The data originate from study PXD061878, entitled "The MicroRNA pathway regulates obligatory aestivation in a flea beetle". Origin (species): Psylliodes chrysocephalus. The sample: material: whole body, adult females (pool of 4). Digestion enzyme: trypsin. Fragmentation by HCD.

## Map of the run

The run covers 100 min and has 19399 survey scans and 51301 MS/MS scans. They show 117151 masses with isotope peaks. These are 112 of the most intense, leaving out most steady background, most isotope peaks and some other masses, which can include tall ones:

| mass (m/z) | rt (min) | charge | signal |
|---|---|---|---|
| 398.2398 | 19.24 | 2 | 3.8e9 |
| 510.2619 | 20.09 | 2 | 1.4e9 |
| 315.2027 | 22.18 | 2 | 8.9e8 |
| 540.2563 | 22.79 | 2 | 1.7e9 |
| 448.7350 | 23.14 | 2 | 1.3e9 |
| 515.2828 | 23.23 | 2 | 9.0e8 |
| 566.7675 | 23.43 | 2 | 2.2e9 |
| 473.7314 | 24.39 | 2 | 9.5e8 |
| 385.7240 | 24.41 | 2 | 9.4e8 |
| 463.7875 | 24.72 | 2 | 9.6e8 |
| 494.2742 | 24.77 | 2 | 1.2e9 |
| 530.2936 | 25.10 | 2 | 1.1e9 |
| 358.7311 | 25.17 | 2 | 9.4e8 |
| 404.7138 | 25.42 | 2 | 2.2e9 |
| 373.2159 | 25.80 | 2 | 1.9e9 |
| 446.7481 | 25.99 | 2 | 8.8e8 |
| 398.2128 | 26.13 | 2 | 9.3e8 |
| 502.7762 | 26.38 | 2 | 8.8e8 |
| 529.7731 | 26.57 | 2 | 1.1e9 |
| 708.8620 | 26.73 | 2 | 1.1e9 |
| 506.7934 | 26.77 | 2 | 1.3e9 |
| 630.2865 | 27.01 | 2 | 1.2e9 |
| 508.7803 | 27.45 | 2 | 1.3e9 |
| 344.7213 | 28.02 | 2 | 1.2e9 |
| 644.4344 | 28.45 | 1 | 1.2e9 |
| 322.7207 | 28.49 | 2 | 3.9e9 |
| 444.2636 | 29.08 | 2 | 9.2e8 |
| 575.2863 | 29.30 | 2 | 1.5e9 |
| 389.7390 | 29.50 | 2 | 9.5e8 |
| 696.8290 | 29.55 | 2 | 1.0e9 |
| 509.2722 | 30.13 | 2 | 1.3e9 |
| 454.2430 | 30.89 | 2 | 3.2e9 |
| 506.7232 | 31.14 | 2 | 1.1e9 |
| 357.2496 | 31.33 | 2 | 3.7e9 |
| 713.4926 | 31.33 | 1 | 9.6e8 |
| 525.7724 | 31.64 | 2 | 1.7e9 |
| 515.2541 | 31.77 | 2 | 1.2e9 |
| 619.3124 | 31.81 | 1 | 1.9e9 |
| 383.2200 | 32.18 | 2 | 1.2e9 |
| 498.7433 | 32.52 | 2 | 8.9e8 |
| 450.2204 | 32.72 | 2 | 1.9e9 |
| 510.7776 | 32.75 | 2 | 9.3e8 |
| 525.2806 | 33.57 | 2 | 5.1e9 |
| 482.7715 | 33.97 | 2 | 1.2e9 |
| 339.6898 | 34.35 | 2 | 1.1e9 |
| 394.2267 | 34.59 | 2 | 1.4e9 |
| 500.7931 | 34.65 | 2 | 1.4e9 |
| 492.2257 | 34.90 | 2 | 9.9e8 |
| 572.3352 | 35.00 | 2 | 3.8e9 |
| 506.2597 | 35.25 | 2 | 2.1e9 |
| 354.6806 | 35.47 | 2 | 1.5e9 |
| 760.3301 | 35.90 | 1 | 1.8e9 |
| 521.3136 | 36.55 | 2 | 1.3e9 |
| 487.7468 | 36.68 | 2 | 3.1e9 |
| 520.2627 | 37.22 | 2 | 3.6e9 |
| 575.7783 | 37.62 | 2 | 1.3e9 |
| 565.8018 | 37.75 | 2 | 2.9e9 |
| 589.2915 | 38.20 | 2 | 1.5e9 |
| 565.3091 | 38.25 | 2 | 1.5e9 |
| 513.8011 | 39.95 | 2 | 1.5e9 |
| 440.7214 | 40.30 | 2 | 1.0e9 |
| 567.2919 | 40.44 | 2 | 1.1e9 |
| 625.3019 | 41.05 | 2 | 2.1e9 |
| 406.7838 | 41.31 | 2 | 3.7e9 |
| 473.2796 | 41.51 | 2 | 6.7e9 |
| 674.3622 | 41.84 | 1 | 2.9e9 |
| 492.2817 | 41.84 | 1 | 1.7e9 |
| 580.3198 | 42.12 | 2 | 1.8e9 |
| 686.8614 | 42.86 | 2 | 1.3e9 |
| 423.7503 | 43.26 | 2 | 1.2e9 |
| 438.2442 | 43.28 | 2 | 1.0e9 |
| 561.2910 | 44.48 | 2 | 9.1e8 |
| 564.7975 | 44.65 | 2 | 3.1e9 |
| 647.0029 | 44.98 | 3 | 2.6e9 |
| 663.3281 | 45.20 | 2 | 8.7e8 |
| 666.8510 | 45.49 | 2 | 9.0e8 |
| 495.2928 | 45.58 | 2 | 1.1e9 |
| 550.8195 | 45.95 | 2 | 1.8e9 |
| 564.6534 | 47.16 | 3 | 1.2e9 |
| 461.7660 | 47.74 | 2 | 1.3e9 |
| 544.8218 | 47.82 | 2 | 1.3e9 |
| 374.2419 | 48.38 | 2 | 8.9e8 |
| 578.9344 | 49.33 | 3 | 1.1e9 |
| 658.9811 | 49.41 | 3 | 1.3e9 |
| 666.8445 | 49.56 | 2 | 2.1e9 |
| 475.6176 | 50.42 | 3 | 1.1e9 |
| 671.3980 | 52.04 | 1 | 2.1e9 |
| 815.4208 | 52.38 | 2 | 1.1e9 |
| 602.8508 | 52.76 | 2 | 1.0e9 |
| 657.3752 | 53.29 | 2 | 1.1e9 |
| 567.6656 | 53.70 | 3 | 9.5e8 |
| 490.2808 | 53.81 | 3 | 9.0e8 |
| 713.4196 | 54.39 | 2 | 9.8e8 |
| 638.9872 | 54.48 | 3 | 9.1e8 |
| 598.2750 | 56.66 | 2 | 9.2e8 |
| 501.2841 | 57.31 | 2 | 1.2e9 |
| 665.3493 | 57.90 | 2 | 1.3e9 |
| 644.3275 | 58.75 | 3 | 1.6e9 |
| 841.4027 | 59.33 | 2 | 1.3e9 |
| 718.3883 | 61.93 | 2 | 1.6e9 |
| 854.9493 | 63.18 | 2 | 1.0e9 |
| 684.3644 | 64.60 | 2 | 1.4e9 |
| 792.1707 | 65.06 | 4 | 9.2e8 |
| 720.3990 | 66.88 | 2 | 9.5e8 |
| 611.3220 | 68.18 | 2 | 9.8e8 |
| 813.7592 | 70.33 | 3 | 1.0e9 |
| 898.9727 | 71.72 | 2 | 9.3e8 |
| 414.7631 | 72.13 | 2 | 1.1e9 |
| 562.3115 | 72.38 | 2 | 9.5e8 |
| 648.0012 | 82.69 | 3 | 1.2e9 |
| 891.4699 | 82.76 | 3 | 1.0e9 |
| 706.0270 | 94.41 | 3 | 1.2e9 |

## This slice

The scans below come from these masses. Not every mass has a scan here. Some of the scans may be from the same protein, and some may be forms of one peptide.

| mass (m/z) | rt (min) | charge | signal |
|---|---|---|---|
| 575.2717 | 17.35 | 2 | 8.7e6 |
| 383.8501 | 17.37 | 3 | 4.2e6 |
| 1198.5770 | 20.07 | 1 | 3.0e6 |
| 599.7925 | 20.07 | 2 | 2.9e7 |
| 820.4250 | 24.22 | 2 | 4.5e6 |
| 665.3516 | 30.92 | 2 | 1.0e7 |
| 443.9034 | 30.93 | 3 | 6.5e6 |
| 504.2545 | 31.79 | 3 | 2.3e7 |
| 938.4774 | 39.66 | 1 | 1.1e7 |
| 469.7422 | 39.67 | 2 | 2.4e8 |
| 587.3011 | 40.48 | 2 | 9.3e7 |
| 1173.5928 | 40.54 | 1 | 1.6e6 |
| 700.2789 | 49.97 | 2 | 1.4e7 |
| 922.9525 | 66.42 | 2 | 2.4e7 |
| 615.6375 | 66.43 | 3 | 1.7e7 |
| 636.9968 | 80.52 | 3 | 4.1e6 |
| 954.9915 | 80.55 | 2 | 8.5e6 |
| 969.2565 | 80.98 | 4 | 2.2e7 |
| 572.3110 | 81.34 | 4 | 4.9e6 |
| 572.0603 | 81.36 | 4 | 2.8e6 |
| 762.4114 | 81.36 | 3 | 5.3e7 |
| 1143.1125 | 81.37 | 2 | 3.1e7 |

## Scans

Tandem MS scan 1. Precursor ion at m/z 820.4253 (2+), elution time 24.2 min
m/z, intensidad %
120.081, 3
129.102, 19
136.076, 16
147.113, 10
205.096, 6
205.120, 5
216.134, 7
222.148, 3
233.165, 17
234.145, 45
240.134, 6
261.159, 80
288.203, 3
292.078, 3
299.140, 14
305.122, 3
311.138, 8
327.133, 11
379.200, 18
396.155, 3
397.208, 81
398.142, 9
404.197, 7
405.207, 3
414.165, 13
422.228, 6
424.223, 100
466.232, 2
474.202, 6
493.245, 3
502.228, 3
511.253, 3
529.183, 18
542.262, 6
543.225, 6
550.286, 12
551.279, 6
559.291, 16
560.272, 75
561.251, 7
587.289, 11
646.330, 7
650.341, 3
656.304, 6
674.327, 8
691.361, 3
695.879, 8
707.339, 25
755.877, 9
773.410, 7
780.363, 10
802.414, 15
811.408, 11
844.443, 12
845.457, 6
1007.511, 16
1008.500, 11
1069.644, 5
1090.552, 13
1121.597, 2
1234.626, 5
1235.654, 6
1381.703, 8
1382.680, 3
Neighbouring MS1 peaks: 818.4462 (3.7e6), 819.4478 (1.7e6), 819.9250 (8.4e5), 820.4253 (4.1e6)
Interpreted peaks: immonium F (120.08) | y1-H2O (129.10) | immonium Y (136.08) | y1 (147.11) | b2-H2O (240.13) | y3 (404.20) | b4-NH3 (502.23) | y11^2 (691.36) | y12^2 (755.88) | y6 (773.41) | parent-NH3^2 (811.41) | y7 (844.44) | y8 (1007.51) | y10 (1234.63) | b10 (1235.65) | y11 (1381.70)
Top candidate: KEFNLYANVRPC[Carbamidomethyl]K selected as M+1
Confidence in the match: probable, 90%
Protein: Isocitrate dehydrogenase [NAD] subunit, mitochondrial (PSYICH_LOCUS1869, A0A9P0CB02)

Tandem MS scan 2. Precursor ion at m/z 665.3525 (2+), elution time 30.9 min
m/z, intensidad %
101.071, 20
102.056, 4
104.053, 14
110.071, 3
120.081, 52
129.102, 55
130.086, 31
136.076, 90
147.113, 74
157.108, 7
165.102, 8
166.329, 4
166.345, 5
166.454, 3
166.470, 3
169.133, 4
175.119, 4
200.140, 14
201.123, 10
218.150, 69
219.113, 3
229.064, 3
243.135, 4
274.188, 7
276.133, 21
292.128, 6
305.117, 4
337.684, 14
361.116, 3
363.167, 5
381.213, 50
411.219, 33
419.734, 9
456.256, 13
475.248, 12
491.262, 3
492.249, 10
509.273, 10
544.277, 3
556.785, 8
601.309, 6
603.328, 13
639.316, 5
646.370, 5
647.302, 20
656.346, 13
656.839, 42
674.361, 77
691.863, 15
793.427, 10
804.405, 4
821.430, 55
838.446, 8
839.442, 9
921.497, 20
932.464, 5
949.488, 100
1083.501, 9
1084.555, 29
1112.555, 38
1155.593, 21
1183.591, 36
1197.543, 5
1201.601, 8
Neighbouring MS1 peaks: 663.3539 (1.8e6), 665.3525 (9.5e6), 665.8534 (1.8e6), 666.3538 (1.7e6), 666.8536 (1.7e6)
Interpreted peaks: immonium Q (101.07) | immonium E (102.06) | immonium F (120.08) | y1-H2O (129.10) | y1-NH3 (130.09) | immonium Y (136.08) | y1 (147.11) | y2-H2O (200.14) | y2-NH3 (201.12) | y2 (218.15) | internal FA (219.11) | internal FQ (276.13) | internal QY (292.13) | b6^2 (337.68) | internal QYA (363.17) | y3 (381.21) | b7^2 (411.22) | b4 (456.26) | b8^2 (475.25) | y4-H2O (491.26) | y4-NH3 (492.25) | y4 (509.27) | b9^2 (556.79) | b5 (603.33) | y5-NH3 (639.32) | a6 (646.37) | y5 (656.35) | parent-NH3^2 (656.84) | b6 (674.36) | b7-NH3 (804.41) | b7 (821.43) | a8 (921.50) | b8-NH3 (932.46) | b8 (949.49) | a9 (1084.56) | b9 (1112.56) | y10-H2O (1155.59) | b10 (1183.59)
Top candidate: RVAEFAFQYAK
Confidence in the match: confident, 99%
Protein: Isocitrate dehydrogenase [NAD] subunit, mitochondrial (PSYICH_LOCUS1869, A0A9P0CB02)

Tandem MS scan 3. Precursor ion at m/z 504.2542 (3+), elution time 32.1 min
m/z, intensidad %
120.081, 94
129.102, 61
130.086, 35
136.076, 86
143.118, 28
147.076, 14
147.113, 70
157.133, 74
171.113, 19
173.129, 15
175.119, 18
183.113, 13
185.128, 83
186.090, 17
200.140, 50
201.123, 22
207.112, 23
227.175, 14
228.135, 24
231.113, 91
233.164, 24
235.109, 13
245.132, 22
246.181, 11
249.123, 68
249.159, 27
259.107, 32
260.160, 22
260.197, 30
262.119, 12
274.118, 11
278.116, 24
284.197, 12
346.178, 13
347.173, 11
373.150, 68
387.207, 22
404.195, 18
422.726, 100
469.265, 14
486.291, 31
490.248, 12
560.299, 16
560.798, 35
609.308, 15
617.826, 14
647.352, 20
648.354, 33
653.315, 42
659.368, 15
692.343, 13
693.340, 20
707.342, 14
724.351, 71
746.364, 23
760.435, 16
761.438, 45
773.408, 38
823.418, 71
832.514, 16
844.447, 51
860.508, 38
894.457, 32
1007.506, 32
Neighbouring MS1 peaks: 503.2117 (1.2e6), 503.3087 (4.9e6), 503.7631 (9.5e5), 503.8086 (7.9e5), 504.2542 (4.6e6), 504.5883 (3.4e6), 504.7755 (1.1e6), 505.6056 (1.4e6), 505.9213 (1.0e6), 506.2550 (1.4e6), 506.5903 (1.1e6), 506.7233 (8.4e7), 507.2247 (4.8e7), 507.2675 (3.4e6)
Interpreted peaks: immonium F (120.08) | y1-H2O (129.10) | y1-NH3 (130.09) | immonium Y (136.08) | y1 (147.11) | a2 (249.12) | b2-H2O (259.11) | b3-H2O (373.15) | y6^2 (387.21) | y3 (404.20) | y7^2 (422.73) | y4 (560.30) | y9^2 (560.80) | y10-NH3^2 (609.31) | y10^2 (617.83) | y5 (659.37) | y6 (773.41) | y7 (844.45) | y8 (1007.51)
Top candidate: EFNLYANVRPC[Carbamidomethyl]K
Confidence in the match: confident, 99%
Protein: Isocitrate dehydrogenase [NAD] subunit, mitochondrial (PSYICH_LOCUS1869, A0A9P0CB02)
Another precursor seems to contribute: LAVAYDDLK/2 at m/z 504.27, with b2 (185.13) | y2 (260.20) | b3 (284.20) | y4 (490.25) | y5 (653.32) | y6 (724.35) | y7 (823.42) | y8 (894.46)

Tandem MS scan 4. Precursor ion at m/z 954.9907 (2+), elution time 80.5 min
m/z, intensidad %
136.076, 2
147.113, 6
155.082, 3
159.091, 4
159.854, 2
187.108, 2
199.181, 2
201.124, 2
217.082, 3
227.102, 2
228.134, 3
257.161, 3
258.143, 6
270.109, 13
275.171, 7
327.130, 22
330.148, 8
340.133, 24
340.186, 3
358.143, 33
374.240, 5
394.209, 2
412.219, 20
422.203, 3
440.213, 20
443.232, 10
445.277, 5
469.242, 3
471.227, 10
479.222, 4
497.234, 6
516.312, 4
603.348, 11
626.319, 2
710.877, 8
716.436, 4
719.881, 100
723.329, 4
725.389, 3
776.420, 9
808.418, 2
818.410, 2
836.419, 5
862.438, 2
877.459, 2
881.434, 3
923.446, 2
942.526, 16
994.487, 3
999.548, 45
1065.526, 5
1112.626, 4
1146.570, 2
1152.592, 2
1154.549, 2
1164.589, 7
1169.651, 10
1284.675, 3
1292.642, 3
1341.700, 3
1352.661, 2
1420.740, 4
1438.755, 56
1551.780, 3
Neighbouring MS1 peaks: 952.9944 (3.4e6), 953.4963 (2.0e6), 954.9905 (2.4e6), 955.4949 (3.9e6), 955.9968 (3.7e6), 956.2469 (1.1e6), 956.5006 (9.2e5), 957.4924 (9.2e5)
Interpreted peaks: y1 (147.11) | internal PG (155.08) | internal IS (201.12) | internal PE (227.10) | internal VQ (228.13) | y2-H2O (257.16) | y2-NH3 (258.14) | internal PGD (270.11) | y2 (275.17) | internal PGDG (327.13) | a3 (330.15) | b3-H2O (340.13) | internal PEI (340.19) | b3 (358.14) | y3 (374.24) | internal PGDGI (440.21) | a4 (443.23) | y4 (445.28) | b4 (471.23) | internal PGDGIG (497.23) | y5 (516.31) | y6 (603.35) | y15-H2O^2 (710.88) | y7 (716.44) | y15^2 (719.88) | y16^2 (776.42) | y9 (942.53) | y10 (999.55) | y11 (1112.63) | y12 (1169.65) | y13 (1284.68) | y14 (1341.70) | y15-H2O (1420.74) | y15 (1438.76)
Top candidate: C[Pyro-carbamidomethyl]TIIPGDGIGPEISAAVQK
Confidence in the match: likely, 70%
Protein: Isocitrate dehydrogenase [NAD] subunit, mitochondrial (PSYICH_LOCUS1869, A0A9P0CB02), if the peptide is right

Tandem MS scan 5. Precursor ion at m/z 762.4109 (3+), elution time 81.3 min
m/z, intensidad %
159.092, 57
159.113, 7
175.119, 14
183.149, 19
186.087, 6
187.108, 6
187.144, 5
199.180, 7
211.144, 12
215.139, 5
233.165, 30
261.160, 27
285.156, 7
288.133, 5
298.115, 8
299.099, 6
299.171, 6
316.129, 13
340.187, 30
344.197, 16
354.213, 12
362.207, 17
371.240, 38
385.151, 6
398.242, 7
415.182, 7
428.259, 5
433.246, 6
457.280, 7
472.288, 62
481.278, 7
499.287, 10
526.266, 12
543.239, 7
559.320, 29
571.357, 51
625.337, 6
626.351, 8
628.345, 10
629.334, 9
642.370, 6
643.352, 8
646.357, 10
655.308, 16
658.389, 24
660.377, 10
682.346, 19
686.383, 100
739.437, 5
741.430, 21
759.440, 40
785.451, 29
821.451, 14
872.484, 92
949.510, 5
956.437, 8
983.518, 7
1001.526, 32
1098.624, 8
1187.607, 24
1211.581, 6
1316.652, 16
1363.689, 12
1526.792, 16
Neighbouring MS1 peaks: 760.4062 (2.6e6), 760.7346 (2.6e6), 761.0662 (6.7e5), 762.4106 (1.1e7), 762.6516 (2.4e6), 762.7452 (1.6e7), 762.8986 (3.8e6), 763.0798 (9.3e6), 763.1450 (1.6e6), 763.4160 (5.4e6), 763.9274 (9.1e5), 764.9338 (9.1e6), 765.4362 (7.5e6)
Interpreted peaks: immonium W (159.09) | internal SV-CO (159.11) | y1 (175.12) | internal PI-CO (183.15) | internal AN (186.09) | internal SV (187.11) | internal TI-CO (187.14) | internal PI (211.14) | internal TI (215.14) | a2 (233.17) | b2 (261.16) | internal ANV (285.16) | internal EW-CO (288.13) | internal IAN (299.17) | internal EW (316.13) | internal PIE (340.19) | b3-H2O (344.20) | y3-NH3 (354.21) | b3 (362.21) | y3 (371.24) | internal IANV (398.24) | internal FTIA (433.25) | b4-H2O (457.28) | y4 (472.29) | internal PIEW (526.27) | y5 (571.36) | internal PIEWE (655.31) | b6 (660.38) | y6 (686.38) | b7-H2O (741.43) | b7 (759.44) | y7 (785.45) | y8 (872.48) | y9-H2O (983.52) | y9 (1001.53) | b10 (1098.62) | y10 (1187.61) | y11 (1316.65) | y13 (1526.79)
Top candidate: IFTIANVPIEWESVDVTPVR
Confidence in the match: confident, 99%
Protein: Isocitrate dehydrogenase [NAD] subunit, mitochondrial (PSYICH_LOCUS1869, A0A9P0CB02)

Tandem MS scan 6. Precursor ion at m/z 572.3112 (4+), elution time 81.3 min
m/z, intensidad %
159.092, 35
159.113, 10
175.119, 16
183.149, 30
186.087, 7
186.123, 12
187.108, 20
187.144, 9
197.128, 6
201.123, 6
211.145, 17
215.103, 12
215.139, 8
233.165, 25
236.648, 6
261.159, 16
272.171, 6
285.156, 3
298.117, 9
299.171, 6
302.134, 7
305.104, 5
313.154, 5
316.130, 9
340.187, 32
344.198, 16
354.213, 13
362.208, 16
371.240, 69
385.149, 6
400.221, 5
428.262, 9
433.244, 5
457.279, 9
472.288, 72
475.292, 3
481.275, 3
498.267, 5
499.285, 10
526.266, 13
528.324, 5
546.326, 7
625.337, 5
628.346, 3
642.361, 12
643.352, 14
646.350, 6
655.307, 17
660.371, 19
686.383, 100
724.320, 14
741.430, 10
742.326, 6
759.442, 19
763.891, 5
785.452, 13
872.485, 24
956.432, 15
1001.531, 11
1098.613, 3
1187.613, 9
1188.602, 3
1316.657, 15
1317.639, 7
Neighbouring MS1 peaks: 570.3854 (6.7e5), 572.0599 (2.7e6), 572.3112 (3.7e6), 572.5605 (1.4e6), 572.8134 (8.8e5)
Interpreted peaks: immonium W (159.09) | internal SV-CO (159.11) | y1 (175.12) | internal PI-CO (183.15) | internal AN (186.09) | y3^2 (186.12) | internal SV (187.11) | internal TI-CO (187.14) | internal VP (197.13) | internal VT (201.12) | internal PI (211.15) | internal VD (215.10) | internal TI (215.14) | a2 (233.17) | y4^2 (236.65) | b2 (261.16) | internal ANV (285.16) | internal EW-H2O (298.12) | internal IAN (299.17) | internal SVD (302.13) | internal EW (316.13) | internal PIE (340.19) | b3-H2O (344.20) | y3-NH3 (354.21) | b3 (362.21) | y3 (371.24) | internal TIAN (400.22) | internal FTIA (433.24) | b4-H2O (457.28) | y4 (472.29) | b4 (475.29) | internal PIEW (526.27) | b5-H2O (528.32) | b5 (546.33) | b6-H2O (642.36) | internal PIEWE (655.31) | b6 (660.37) | y6 (686.38) | b7-H2O (741.43) | b7 (759.44) | y13^2 (763.89) | y7 (785.45) | y8 (872.49) | y9 (1001.53) | b10 (1098.61) | y10 (1187.61) | y11 (1316.66)
Top candidate: IFTIANVPIEWESVDVTPVR selected as M+1
Confidence in the match: confident, 99%
Protein: Isocitrate dehydrogenase [NAD] subunit, mitochondrial (PSYICH_LOCUS1869, A0A9P0CB02)

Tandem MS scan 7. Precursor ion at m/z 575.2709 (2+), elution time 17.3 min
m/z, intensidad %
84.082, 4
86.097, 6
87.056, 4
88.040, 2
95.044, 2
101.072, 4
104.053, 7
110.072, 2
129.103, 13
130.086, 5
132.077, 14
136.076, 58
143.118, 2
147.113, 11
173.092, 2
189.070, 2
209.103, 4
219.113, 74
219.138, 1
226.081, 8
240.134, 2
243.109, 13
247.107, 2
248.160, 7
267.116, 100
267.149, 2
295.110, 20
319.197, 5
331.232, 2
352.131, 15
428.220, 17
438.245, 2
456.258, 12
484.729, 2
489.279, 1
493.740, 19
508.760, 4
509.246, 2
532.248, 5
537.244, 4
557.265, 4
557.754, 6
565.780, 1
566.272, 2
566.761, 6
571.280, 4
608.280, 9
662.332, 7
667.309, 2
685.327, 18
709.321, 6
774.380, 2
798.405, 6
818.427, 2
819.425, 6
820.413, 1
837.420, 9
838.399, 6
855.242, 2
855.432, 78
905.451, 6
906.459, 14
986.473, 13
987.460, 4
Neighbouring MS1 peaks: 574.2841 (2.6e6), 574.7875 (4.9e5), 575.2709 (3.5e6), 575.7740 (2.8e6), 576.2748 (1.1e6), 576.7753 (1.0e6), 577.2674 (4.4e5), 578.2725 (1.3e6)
Interpreted peaks: immonium K-NH3 (84.08) | immonium L/I (86.10) | immonium N (87.06) | immonium D (88.04) | immonium M (104.05) | immonium H (110.07) | y1-H2O (129.10) | y1-NH3 (130.09) | immonium Y (136.08) | y1 (147.11) | internal AT (173.09) | internal MG (189.07) | internal HA (209.10) | y2 (248.16) | a2 (267.12) | b2 (295.11) | y3 (319.20) | b3 (352.13) | y8^2 (428.22) | y4-H2O (438.25) | y4 (456.26) | y9-H2O^2 (484.73) | y9^2 (493.74) | parent-H2O^2 (566.27) | parent-NH3^2 (566.76) | y5 (571.28) | y6-H2O (667.31) | y6 (685.33) | y7 (798.41) | y8-H2O (837.42) | y8-NH3 (838.40) | y8 (855.43) | y9 (986.47)
Top candidate: YMGLNDHATK
Confidence in the match: confident, 99%
Protein: Isocitrate dehydrogenase [NAD] subunit, mitochondrial (PSYICH_LOCUS1869, A0A9P0CB02)

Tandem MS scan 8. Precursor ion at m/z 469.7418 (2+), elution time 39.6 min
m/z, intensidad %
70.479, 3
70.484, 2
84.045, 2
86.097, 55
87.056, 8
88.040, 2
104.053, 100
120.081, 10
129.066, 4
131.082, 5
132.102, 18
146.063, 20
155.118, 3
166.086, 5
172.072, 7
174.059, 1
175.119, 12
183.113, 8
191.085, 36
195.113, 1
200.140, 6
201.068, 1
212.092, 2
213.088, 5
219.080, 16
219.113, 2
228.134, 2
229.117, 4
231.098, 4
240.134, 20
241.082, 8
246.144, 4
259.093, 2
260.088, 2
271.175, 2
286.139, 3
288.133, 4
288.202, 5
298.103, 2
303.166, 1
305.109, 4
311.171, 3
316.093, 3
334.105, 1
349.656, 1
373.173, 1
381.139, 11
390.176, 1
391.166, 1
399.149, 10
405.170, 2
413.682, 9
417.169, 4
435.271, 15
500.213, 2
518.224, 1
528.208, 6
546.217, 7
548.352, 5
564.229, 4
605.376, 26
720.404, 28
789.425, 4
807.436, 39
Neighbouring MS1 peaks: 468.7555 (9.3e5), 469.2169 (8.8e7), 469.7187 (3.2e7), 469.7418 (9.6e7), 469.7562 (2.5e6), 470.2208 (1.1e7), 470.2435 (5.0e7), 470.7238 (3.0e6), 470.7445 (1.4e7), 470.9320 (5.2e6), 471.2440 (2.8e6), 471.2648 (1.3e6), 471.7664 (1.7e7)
Interpreted peaks: immonium L/I (86.10) | immonium D (88.04) | immonium M (104.05) | immonium F (120.08) | y1 (175.12) | a2 (191.09) | b2-H2O (201.07) | b2 (219.08) | internal SDG (260.09) | y2-NH3 (271.18) | internal DGL (286.14) | y2 (288.20) | b3-H2O (316.09) | b3 (334.11) | internal SDGL (373.17) | y3 (435.27) | y4 (548.35) | y5 (605.38) | y6 (720.40) | y7-H2O (789.43) | y7 (807.44)
Top candidate: MSDGLFLR
Confidence in the match: confident, 99%
Protein: Isocitrate dehydrogenase [NAD] subunit, mitochondrial (PSYICH_LOCUS1869, A0A9P0CB02)

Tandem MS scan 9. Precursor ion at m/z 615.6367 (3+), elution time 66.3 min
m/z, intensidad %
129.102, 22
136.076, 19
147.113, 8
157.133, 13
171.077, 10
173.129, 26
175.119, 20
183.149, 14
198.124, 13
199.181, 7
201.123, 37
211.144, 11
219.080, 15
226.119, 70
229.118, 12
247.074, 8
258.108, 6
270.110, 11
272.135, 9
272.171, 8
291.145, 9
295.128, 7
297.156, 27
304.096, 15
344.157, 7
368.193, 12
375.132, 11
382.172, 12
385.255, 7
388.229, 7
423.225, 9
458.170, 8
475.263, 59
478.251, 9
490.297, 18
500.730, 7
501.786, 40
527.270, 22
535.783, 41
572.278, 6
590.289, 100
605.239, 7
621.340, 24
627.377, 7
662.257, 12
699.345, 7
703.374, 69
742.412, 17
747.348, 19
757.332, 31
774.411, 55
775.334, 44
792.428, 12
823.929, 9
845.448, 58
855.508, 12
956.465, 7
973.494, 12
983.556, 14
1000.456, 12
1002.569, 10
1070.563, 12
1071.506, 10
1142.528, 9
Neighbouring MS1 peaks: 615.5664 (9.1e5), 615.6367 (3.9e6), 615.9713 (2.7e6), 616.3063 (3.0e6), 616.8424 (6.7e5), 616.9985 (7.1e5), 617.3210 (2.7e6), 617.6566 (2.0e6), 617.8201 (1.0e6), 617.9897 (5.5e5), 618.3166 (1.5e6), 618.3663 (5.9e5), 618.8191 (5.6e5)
Interpreted peaks: y1 (175.12) | internal IP-CO (183.15) | internal PQ-CO (198.12) | internal ID-CO (201.12) | internal IP (211.14) | internal PQ (226.12) | internal ID (229.12) | b3 (270.11) | y2-NH3 (272.14) | internal PQA (297.16) | internal DGM (304.10) | internal PQAA (368.19) | y3 (388.23) | y8^2 (423.23) | b5 (458.17) | y4 (475.26) | y9-H2O^2 (478.25) | y10-NH3^2 (527.27) | y10^2 (535.78) | y5-H2O (572.28) | y5 (590.29) | b6 (605.24) | b7 (662.26) | y6 (703.37) | b8-H2O (757.33) | y7 (774.41) | y8 (845.45) | b10 (1000.46) | y10 (1070.56) | b12 (1142.53)
Top candidate: GPDGMFGIPQAAIDSVNR
Confidence in the match: confident, 99%
Protein: Isocitrate dehydrogenase [NAD] subunit, mitochondrial (PSYICH_LOCUS1869, A0A9P0CB02)

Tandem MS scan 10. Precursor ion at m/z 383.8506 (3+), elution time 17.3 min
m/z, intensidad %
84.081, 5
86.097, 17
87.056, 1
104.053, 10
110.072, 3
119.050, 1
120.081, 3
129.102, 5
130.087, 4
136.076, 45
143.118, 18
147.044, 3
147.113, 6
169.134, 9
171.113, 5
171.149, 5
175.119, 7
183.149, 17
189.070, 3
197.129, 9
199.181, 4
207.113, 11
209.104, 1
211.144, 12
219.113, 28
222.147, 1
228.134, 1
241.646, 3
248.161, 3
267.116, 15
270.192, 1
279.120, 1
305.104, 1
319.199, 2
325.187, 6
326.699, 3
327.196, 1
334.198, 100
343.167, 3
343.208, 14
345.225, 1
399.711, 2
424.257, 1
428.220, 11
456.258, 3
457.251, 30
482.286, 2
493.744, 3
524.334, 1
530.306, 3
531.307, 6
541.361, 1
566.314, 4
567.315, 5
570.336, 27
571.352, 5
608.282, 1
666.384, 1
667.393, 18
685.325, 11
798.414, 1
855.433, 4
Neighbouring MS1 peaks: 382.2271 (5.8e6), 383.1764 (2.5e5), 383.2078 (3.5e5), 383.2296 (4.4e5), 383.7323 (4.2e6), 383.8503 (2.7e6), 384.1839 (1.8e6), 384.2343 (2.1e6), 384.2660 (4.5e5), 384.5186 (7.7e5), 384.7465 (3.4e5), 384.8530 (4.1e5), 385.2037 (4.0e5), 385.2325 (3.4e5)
Same neutral mass as scan 7, in a different charge state and at about the same time. The peaks in common include that scan's y2, y3, y4, y6, y7, y8, y8^2 and y9^2.
Interpreted peaks: immonium K-NH3 (84.08) | immonium L/I (86.10) | immonium N (87.06) | immonium M (104.05) | immonium H (110.07) | y1-H2O (129.10) | y1-NH3 (130.09) | immonium Y (136.08) | y1 (147.11) | y2 (248.16) | a2 (267.12) | y3 (319.20) | y6^2 (343.17) | y7^2 (399.71) | y8^2 (428.22) | y4 (456.26) | y9^2 (493.74) | y6 (685.33) | y7 (798.41) | y8 (855.43)
Top candidate: YMGLNDHATK
Confidence in the match: confident, 99%
Protein: Isocitrate dehydrogenase [NAD] subunit, mitochondrial (PSYICH_LOCUS1869, A0A9P0CB02)

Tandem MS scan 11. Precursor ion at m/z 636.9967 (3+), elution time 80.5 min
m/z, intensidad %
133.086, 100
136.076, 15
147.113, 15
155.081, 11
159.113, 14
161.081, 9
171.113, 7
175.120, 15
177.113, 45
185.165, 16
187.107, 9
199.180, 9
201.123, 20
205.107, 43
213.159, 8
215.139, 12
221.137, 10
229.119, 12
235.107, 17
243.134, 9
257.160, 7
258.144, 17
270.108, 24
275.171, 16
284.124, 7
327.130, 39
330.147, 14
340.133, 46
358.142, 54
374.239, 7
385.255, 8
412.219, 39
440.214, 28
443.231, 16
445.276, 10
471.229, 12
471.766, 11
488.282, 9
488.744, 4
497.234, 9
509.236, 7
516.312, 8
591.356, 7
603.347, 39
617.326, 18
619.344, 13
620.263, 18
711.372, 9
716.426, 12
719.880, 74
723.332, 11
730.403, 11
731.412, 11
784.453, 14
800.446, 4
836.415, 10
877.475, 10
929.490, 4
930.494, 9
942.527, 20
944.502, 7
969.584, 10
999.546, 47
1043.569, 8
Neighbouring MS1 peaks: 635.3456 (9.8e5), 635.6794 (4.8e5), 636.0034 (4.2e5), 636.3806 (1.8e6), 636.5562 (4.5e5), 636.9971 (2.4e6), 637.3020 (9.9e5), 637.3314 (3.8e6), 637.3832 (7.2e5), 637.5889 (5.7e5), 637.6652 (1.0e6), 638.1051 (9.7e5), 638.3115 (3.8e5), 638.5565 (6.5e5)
Interpreted peaks: y1 (147.11) | y2-H2O (257.16) | y2-NH3 (258.14) | internal PGD (270.11) | y2 (275.17) | internal GPE (284.12) | internal PGDG (327.13) | a3 (330.15) | b3-H2O (340.13) | b3 (358.14) | y3 (374.24) | internal PGDGI (440.21) | a4 (443.23) | y4 (445.28) | b4 (471.23) | y9^2 (471.77) | internal PGDGIG (497.23) | y5 (516.31) | y6 (603.35) | y15-NH3^2 (711.37) | y7 (716.43) | y15^2 (719.88) | y9 (942.53) | y10 (999.55)
Top candidate: C[Pyro-carbamidomethyl]TIIPGDGIGPEISAAVQK
Confidence in the match: likely, 70%
Protein: Isocitrate dehydrogenase [NAD] subunit, mitochondrial (PSYICH_LOCUS1869, A0A9P0CB02), if the peptide is right

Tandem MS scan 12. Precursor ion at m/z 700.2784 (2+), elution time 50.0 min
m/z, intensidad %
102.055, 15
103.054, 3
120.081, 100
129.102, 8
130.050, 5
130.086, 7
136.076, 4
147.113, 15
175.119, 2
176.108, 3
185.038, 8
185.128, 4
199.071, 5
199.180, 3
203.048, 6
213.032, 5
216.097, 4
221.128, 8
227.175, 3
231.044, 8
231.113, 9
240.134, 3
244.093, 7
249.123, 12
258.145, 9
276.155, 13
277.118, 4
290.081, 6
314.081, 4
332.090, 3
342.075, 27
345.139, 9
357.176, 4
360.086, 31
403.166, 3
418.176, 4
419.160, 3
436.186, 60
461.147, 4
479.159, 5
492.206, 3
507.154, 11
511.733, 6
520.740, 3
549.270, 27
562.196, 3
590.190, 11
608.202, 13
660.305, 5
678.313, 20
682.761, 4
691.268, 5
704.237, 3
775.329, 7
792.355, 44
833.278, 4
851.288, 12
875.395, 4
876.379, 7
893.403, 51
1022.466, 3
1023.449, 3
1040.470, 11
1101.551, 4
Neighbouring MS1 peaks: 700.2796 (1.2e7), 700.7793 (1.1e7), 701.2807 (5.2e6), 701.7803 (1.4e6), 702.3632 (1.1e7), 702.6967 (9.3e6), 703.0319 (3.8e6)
Interpreted peaks: immonium E (102.06) | immonium F (120.08) | y1-H2O (129.10) | y1-NH3 (130.09) | y1 (147.11) | a2 (203.05) | b2-H2O (213.03) | internal TN (216.10) | internal FT-CO (221.13) | b2 (231.04) | internal FT-H2O (231.11) | internal NE (244.09) | internal FT (249.12) | y2-H2O (258.15) | y2 (276.16) | internal EF (277.12) | internal C[Carbamidomethyl]E (290.08) | a3 (332.09) | b3-H2O (342.08) | internal TNE (345.14) | internal NEI (357.18) | b3 (360.09) | internal EIC[Carbamidomethyl] (403.17) | y3-H2O (418.18) | y3-NH3 (419.16) | y3 (436.19) | a4 (479.16) | internal EFTN (492.21) | b4 (507.15) | y8-H2O^2 (511.73) | y8^2 (520.74) | y4 (549.27) | b5-H2O (590.19) | b5 (608.20) | y5-H2O (660.31) | y5 (678.31) | parent-H2O^2 (691.27) | b6-H2O (704.24) | y6-NH3 (775.33) | y6 (792.36) | b7-H2O (833.28) | b7 (851.29) | y7-H2O (875.40) | y7-NH3 (876.38) | y7 (893.40) | y8-H2O (1022.47) | y8-NH3 (1023.45) | y8 (1040.47)
Top candidate: C[Pyro-carbamidomethyl]SEFTNEIC[Carbamidomethyl]EK
Confidence in the match: likely, 75%
Protein: Isocitrate dehydrogenase [NAD] subunit, mitochondrial (PSYICH_LOCUS1869, A0A9P0CB02), if the peptide is right

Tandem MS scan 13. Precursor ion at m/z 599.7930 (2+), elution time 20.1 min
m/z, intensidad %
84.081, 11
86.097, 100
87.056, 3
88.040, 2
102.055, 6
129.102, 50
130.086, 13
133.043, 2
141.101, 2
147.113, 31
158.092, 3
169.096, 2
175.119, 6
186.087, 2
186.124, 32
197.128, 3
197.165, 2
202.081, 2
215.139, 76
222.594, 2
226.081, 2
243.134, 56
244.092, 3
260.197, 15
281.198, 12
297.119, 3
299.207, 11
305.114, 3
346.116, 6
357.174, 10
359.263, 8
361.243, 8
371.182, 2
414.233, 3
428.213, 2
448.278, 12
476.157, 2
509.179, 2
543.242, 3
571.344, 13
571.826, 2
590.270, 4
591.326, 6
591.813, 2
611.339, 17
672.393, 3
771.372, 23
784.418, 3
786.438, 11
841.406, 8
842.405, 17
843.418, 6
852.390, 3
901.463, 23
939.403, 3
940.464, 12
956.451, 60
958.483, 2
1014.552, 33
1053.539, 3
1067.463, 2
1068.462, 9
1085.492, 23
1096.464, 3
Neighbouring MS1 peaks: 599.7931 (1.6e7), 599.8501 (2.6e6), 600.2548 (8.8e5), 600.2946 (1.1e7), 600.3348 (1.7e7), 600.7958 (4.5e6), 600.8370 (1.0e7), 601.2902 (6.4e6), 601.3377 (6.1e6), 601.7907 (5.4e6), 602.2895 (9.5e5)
Interpreted peaks: immonium K-NH3 (84.08) | immonium L/I (86.10) | immonium N (87.06) | immonium E (102.06) | y1-H2O (129.10) | y1-NH3 (130.09) | immonium C(cam) (133.04) | y1 (147.11) | internal NA-CO (158.09) | internal NA (186.09) | a2 (215.14) | internal EN-H2O (226.08) | b2 (243.13) | internal EN (244.09) | y2 (260.20) | internal NAC[Carbamidomethyl] (346.12) | b3 (357.17) | y3 (361.24) | b4 (428.21) | y4 (448.28) | internal NAC[Carbamidomethyl]Y (509.18) | y9^2 (543.24) | y5 (611.34) | y6 (771.37) | y7 (842.41) | y8 (956.45) | y9-NH3 (1068.46) | y9 (1085.49)
Top candidate: IENAC[Carbamidomethyl]YSTIK
Confidence in the match: confident, 99%
Protein: Isocitrate dehydrogenase [NAD] subunit, mitochondrial (PSYICH_LOCUS1869, A0A9P0CB02)
Another precursor seems to contribute: GKLDNTPDVIK/2 at m/z 600.34, with b2 (186.12) | b3 (299.21) | y3 (359.26) | b4 (414.23) | y5 (571.34) | y6 (672.39) | y7 (786.44) | b8 (841.41) | y8 (901.46) | y9 (1014.55)

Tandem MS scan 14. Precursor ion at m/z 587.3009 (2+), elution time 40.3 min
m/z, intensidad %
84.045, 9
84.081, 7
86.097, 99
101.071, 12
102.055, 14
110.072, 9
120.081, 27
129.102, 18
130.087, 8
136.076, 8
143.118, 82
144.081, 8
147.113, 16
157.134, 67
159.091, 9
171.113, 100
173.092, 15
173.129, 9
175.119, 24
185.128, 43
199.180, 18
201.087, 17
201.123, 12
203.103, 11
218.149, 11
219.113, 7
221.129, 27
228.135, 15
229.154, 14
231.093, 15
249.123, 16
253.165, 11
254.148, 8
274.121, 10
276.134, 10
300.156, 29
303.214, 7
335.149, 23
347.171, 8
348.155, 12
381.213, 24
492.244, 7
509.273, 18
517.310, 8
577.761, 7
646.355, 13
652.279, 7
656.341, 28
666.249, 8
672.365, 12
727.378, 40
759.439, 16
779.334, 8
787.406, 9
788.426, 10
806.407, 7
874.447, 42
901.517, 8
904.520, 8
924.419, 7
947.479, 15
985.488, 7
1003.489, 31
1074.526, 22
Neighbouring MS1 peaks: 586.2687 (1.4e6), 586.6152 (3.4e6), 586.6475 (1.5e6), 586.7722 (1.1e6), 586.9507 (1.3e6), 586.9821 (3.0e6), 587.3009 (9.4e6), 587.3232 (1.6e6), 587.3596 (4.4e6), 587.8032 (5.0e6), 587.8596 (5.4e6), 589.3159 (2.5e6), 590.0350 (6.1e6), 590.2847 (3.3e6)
Relative to scan 2, this peptide measures about 156.10 Da lighter. Recurring here: that scan's y1, y2, y3, y4 and y5. Shifted by that mass: scan 2's b4 to 300.16 (b3 here).
Interpreted peaks: immonium E-H2O (84.05) | immonium K-NH3 (84.08) | immonium Q (101.07) | immonium E (102.06) | immonium F (120.08) | y1-H2O (129.10) | y1-NH3 (130.09) | immonium Y (136.08) | a2 (143.12) | y1 (147.11) | b2 (171.11) | internal AE-CO (173.09) | internal AE (201.09) | y2-NH3 (201.12) | y2 (218.15) | internal FA (219.11) | internal FQ (276.13) | b3 (300.16) | internal AFQ (347.17) | internal AEF (348.16) | y3 (381.21) | y4-NH3 (492.24) | y4 (509.27) | y5 (656.34) | y6 (727.38) | y7 (874.45) | y8 (1003.49) | y9 (1074.53)
Top candidate: VAEFAFQYAK
Confidence in the match: confident, 99%
Protein: Isocitrate dehydrogenase [NAD] subunit, mitochondrial (PSYICH_LOCUS1869, A0A9P0CB02)

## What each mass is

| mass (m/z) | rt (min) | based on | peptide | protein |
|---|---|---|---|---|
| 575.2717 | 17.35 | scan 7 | YMGLNDHATK | Isocitrate dehydrogenase [NAD] subunit, mitochondrial (A0A9P0CB02) |
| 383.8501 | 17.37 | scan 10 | YMGLNDHATK | Isocitrate dehydrogenase [NAD] subunit, mitochondrial (A0A9P0CB02) |
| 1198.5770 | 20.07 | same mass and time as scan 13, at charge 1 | IENAC[Carbamidomethyl]YSTIK | Isocitrate dehydrogenase [NAD] subunit, mitochondrial (A0A9P0CB02) |
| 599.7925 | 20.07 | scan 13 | IENAC[Carbamidomethyl]YSTIK | Isocitrate dehydrogenase [NAD] subunit, mitochondrial (A0A9P0CB02) |
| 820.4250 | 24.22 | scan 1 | KEFNLYANVRPC[Carbamidomethyl]K selected as M+1 | Isocitrate dehydrogenase [NAD] subunit, mitochondrial (A0A9P0CB02) |
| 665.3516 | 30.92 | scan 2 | RVAEFAFQYAK | Isocitrate dehydrogenase [NAD] subunit, mitochondrial (A0A9P0CB02) |
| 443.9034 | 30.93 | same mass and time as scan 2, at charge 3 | RVAEFAFQYAK | Isocitrate dehydrogenase [NAD] subunit, mitochondrial (A0A9P0CB02) |
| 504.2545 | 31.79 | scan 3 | EFNLYANVRPC[Carbamidomethyl]K | Isocitrate dehydrogenase [NAD] subunit, mitochondrial (A0A9P0CB02) |
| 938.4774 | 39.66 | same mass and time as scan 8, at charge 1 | MSDGLFLR | Isocitrate dehydrogenase [NAD] subunit, mitochondrial (A0A9P0CB02) |
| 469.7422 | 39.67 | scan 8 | MSDGLFLR | Isocitrate dehydrogenase [NAD] subunit, mitochondrial (A0A9P0CB02) |
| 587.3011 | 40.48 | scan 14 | VAEFAFQYAK | Isocitrate dehydrogenase [NAD] subunit, mitochondrial (A0A9P0CB02) |
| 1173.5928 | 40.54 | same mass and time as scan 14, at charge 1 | VAEFAFQYAK | Isocitrate dehydrogenase [NAD] subunit, mitochondrial (A0A9P0CB02) |
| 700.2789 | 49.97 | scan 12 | C[Pyro-carbamidomethyl]SEFTNEIC[Carbamidomethyl]EK (uncertain) | Isocitrate dehydrogenase [NAD] subunit, mitochondrial (A0A9P0CB02), if the peptide is right |
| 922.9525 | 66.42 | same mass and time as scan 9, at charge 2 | GPDGMFGIPQAAIDSVNR | Isocitrate dehydrogenase [NAD] subunit, mitochondrial (A0A9P0CB02) |
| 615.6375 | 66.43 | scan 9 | GPDGMFGIPQAAIDSVNR | Isocitrate dehydrogenase [NAD] subunit, mitochondrial (A0A9P0CB02) |
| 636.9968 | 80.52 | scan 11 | C[Pyro-carbamidomethyl]TIIPGDGIGPEISAAVQK (uncertain) | Isocitrate dehydrogenase [NAD] subunit, mitochondrial (A0A9P0CB02), if the peptide is right |
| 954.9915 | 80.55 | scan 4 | C[Pyro-carbamidomethyl]TIIPGDGIGPEISAAVQK (uncertain) | Isocitrate dehydrogenase [NAD] subunit, mitochondrial (A0A9P0CB02), if the peptide is right |
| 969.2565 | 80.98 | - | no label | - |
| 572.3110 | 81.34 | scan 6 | IFTIANVPIEWESVDVTPVR selected as M+1 | Isocitrate dehydrogenase [NAD] subunit, mitochondrial (A0A9P0CB02) |
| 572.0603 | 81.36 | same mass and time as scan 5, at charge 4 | IFTIANVPIEWESVDVTPVR | Isocitrate dehydrogenase [NAD] subunit, mitochondrial (A0A9P0CB02) |
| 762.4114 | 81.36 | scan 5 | IFTIANVPIEWESVDVTPVR | Isocitrate dehydrogenase [NAD] subunit, mitochondrial (A0A9P0CB02) |
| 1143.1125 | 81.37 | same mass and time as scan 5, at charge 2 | IFTIANVPIEWESVDVTPVR | Isocitrate dehydrogenase [NAD] subunit, mitochondrial (A0A9P0CB02) |

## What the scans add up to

- Scans 1, 2, 3, 5, 6, 7, 8, 9, 10, 13 and 14: 9 peptides of Isocitrate dehydrogenase [NAD] subunit, mitochondrial (PSYICH_LOCUS1869, A0A9P0CB02). These scans cover residues 75-112, 138-150, 200-210, 228-235 and 338-357 of its 386 residues. Scans 4, 11 and 12 may belong here too.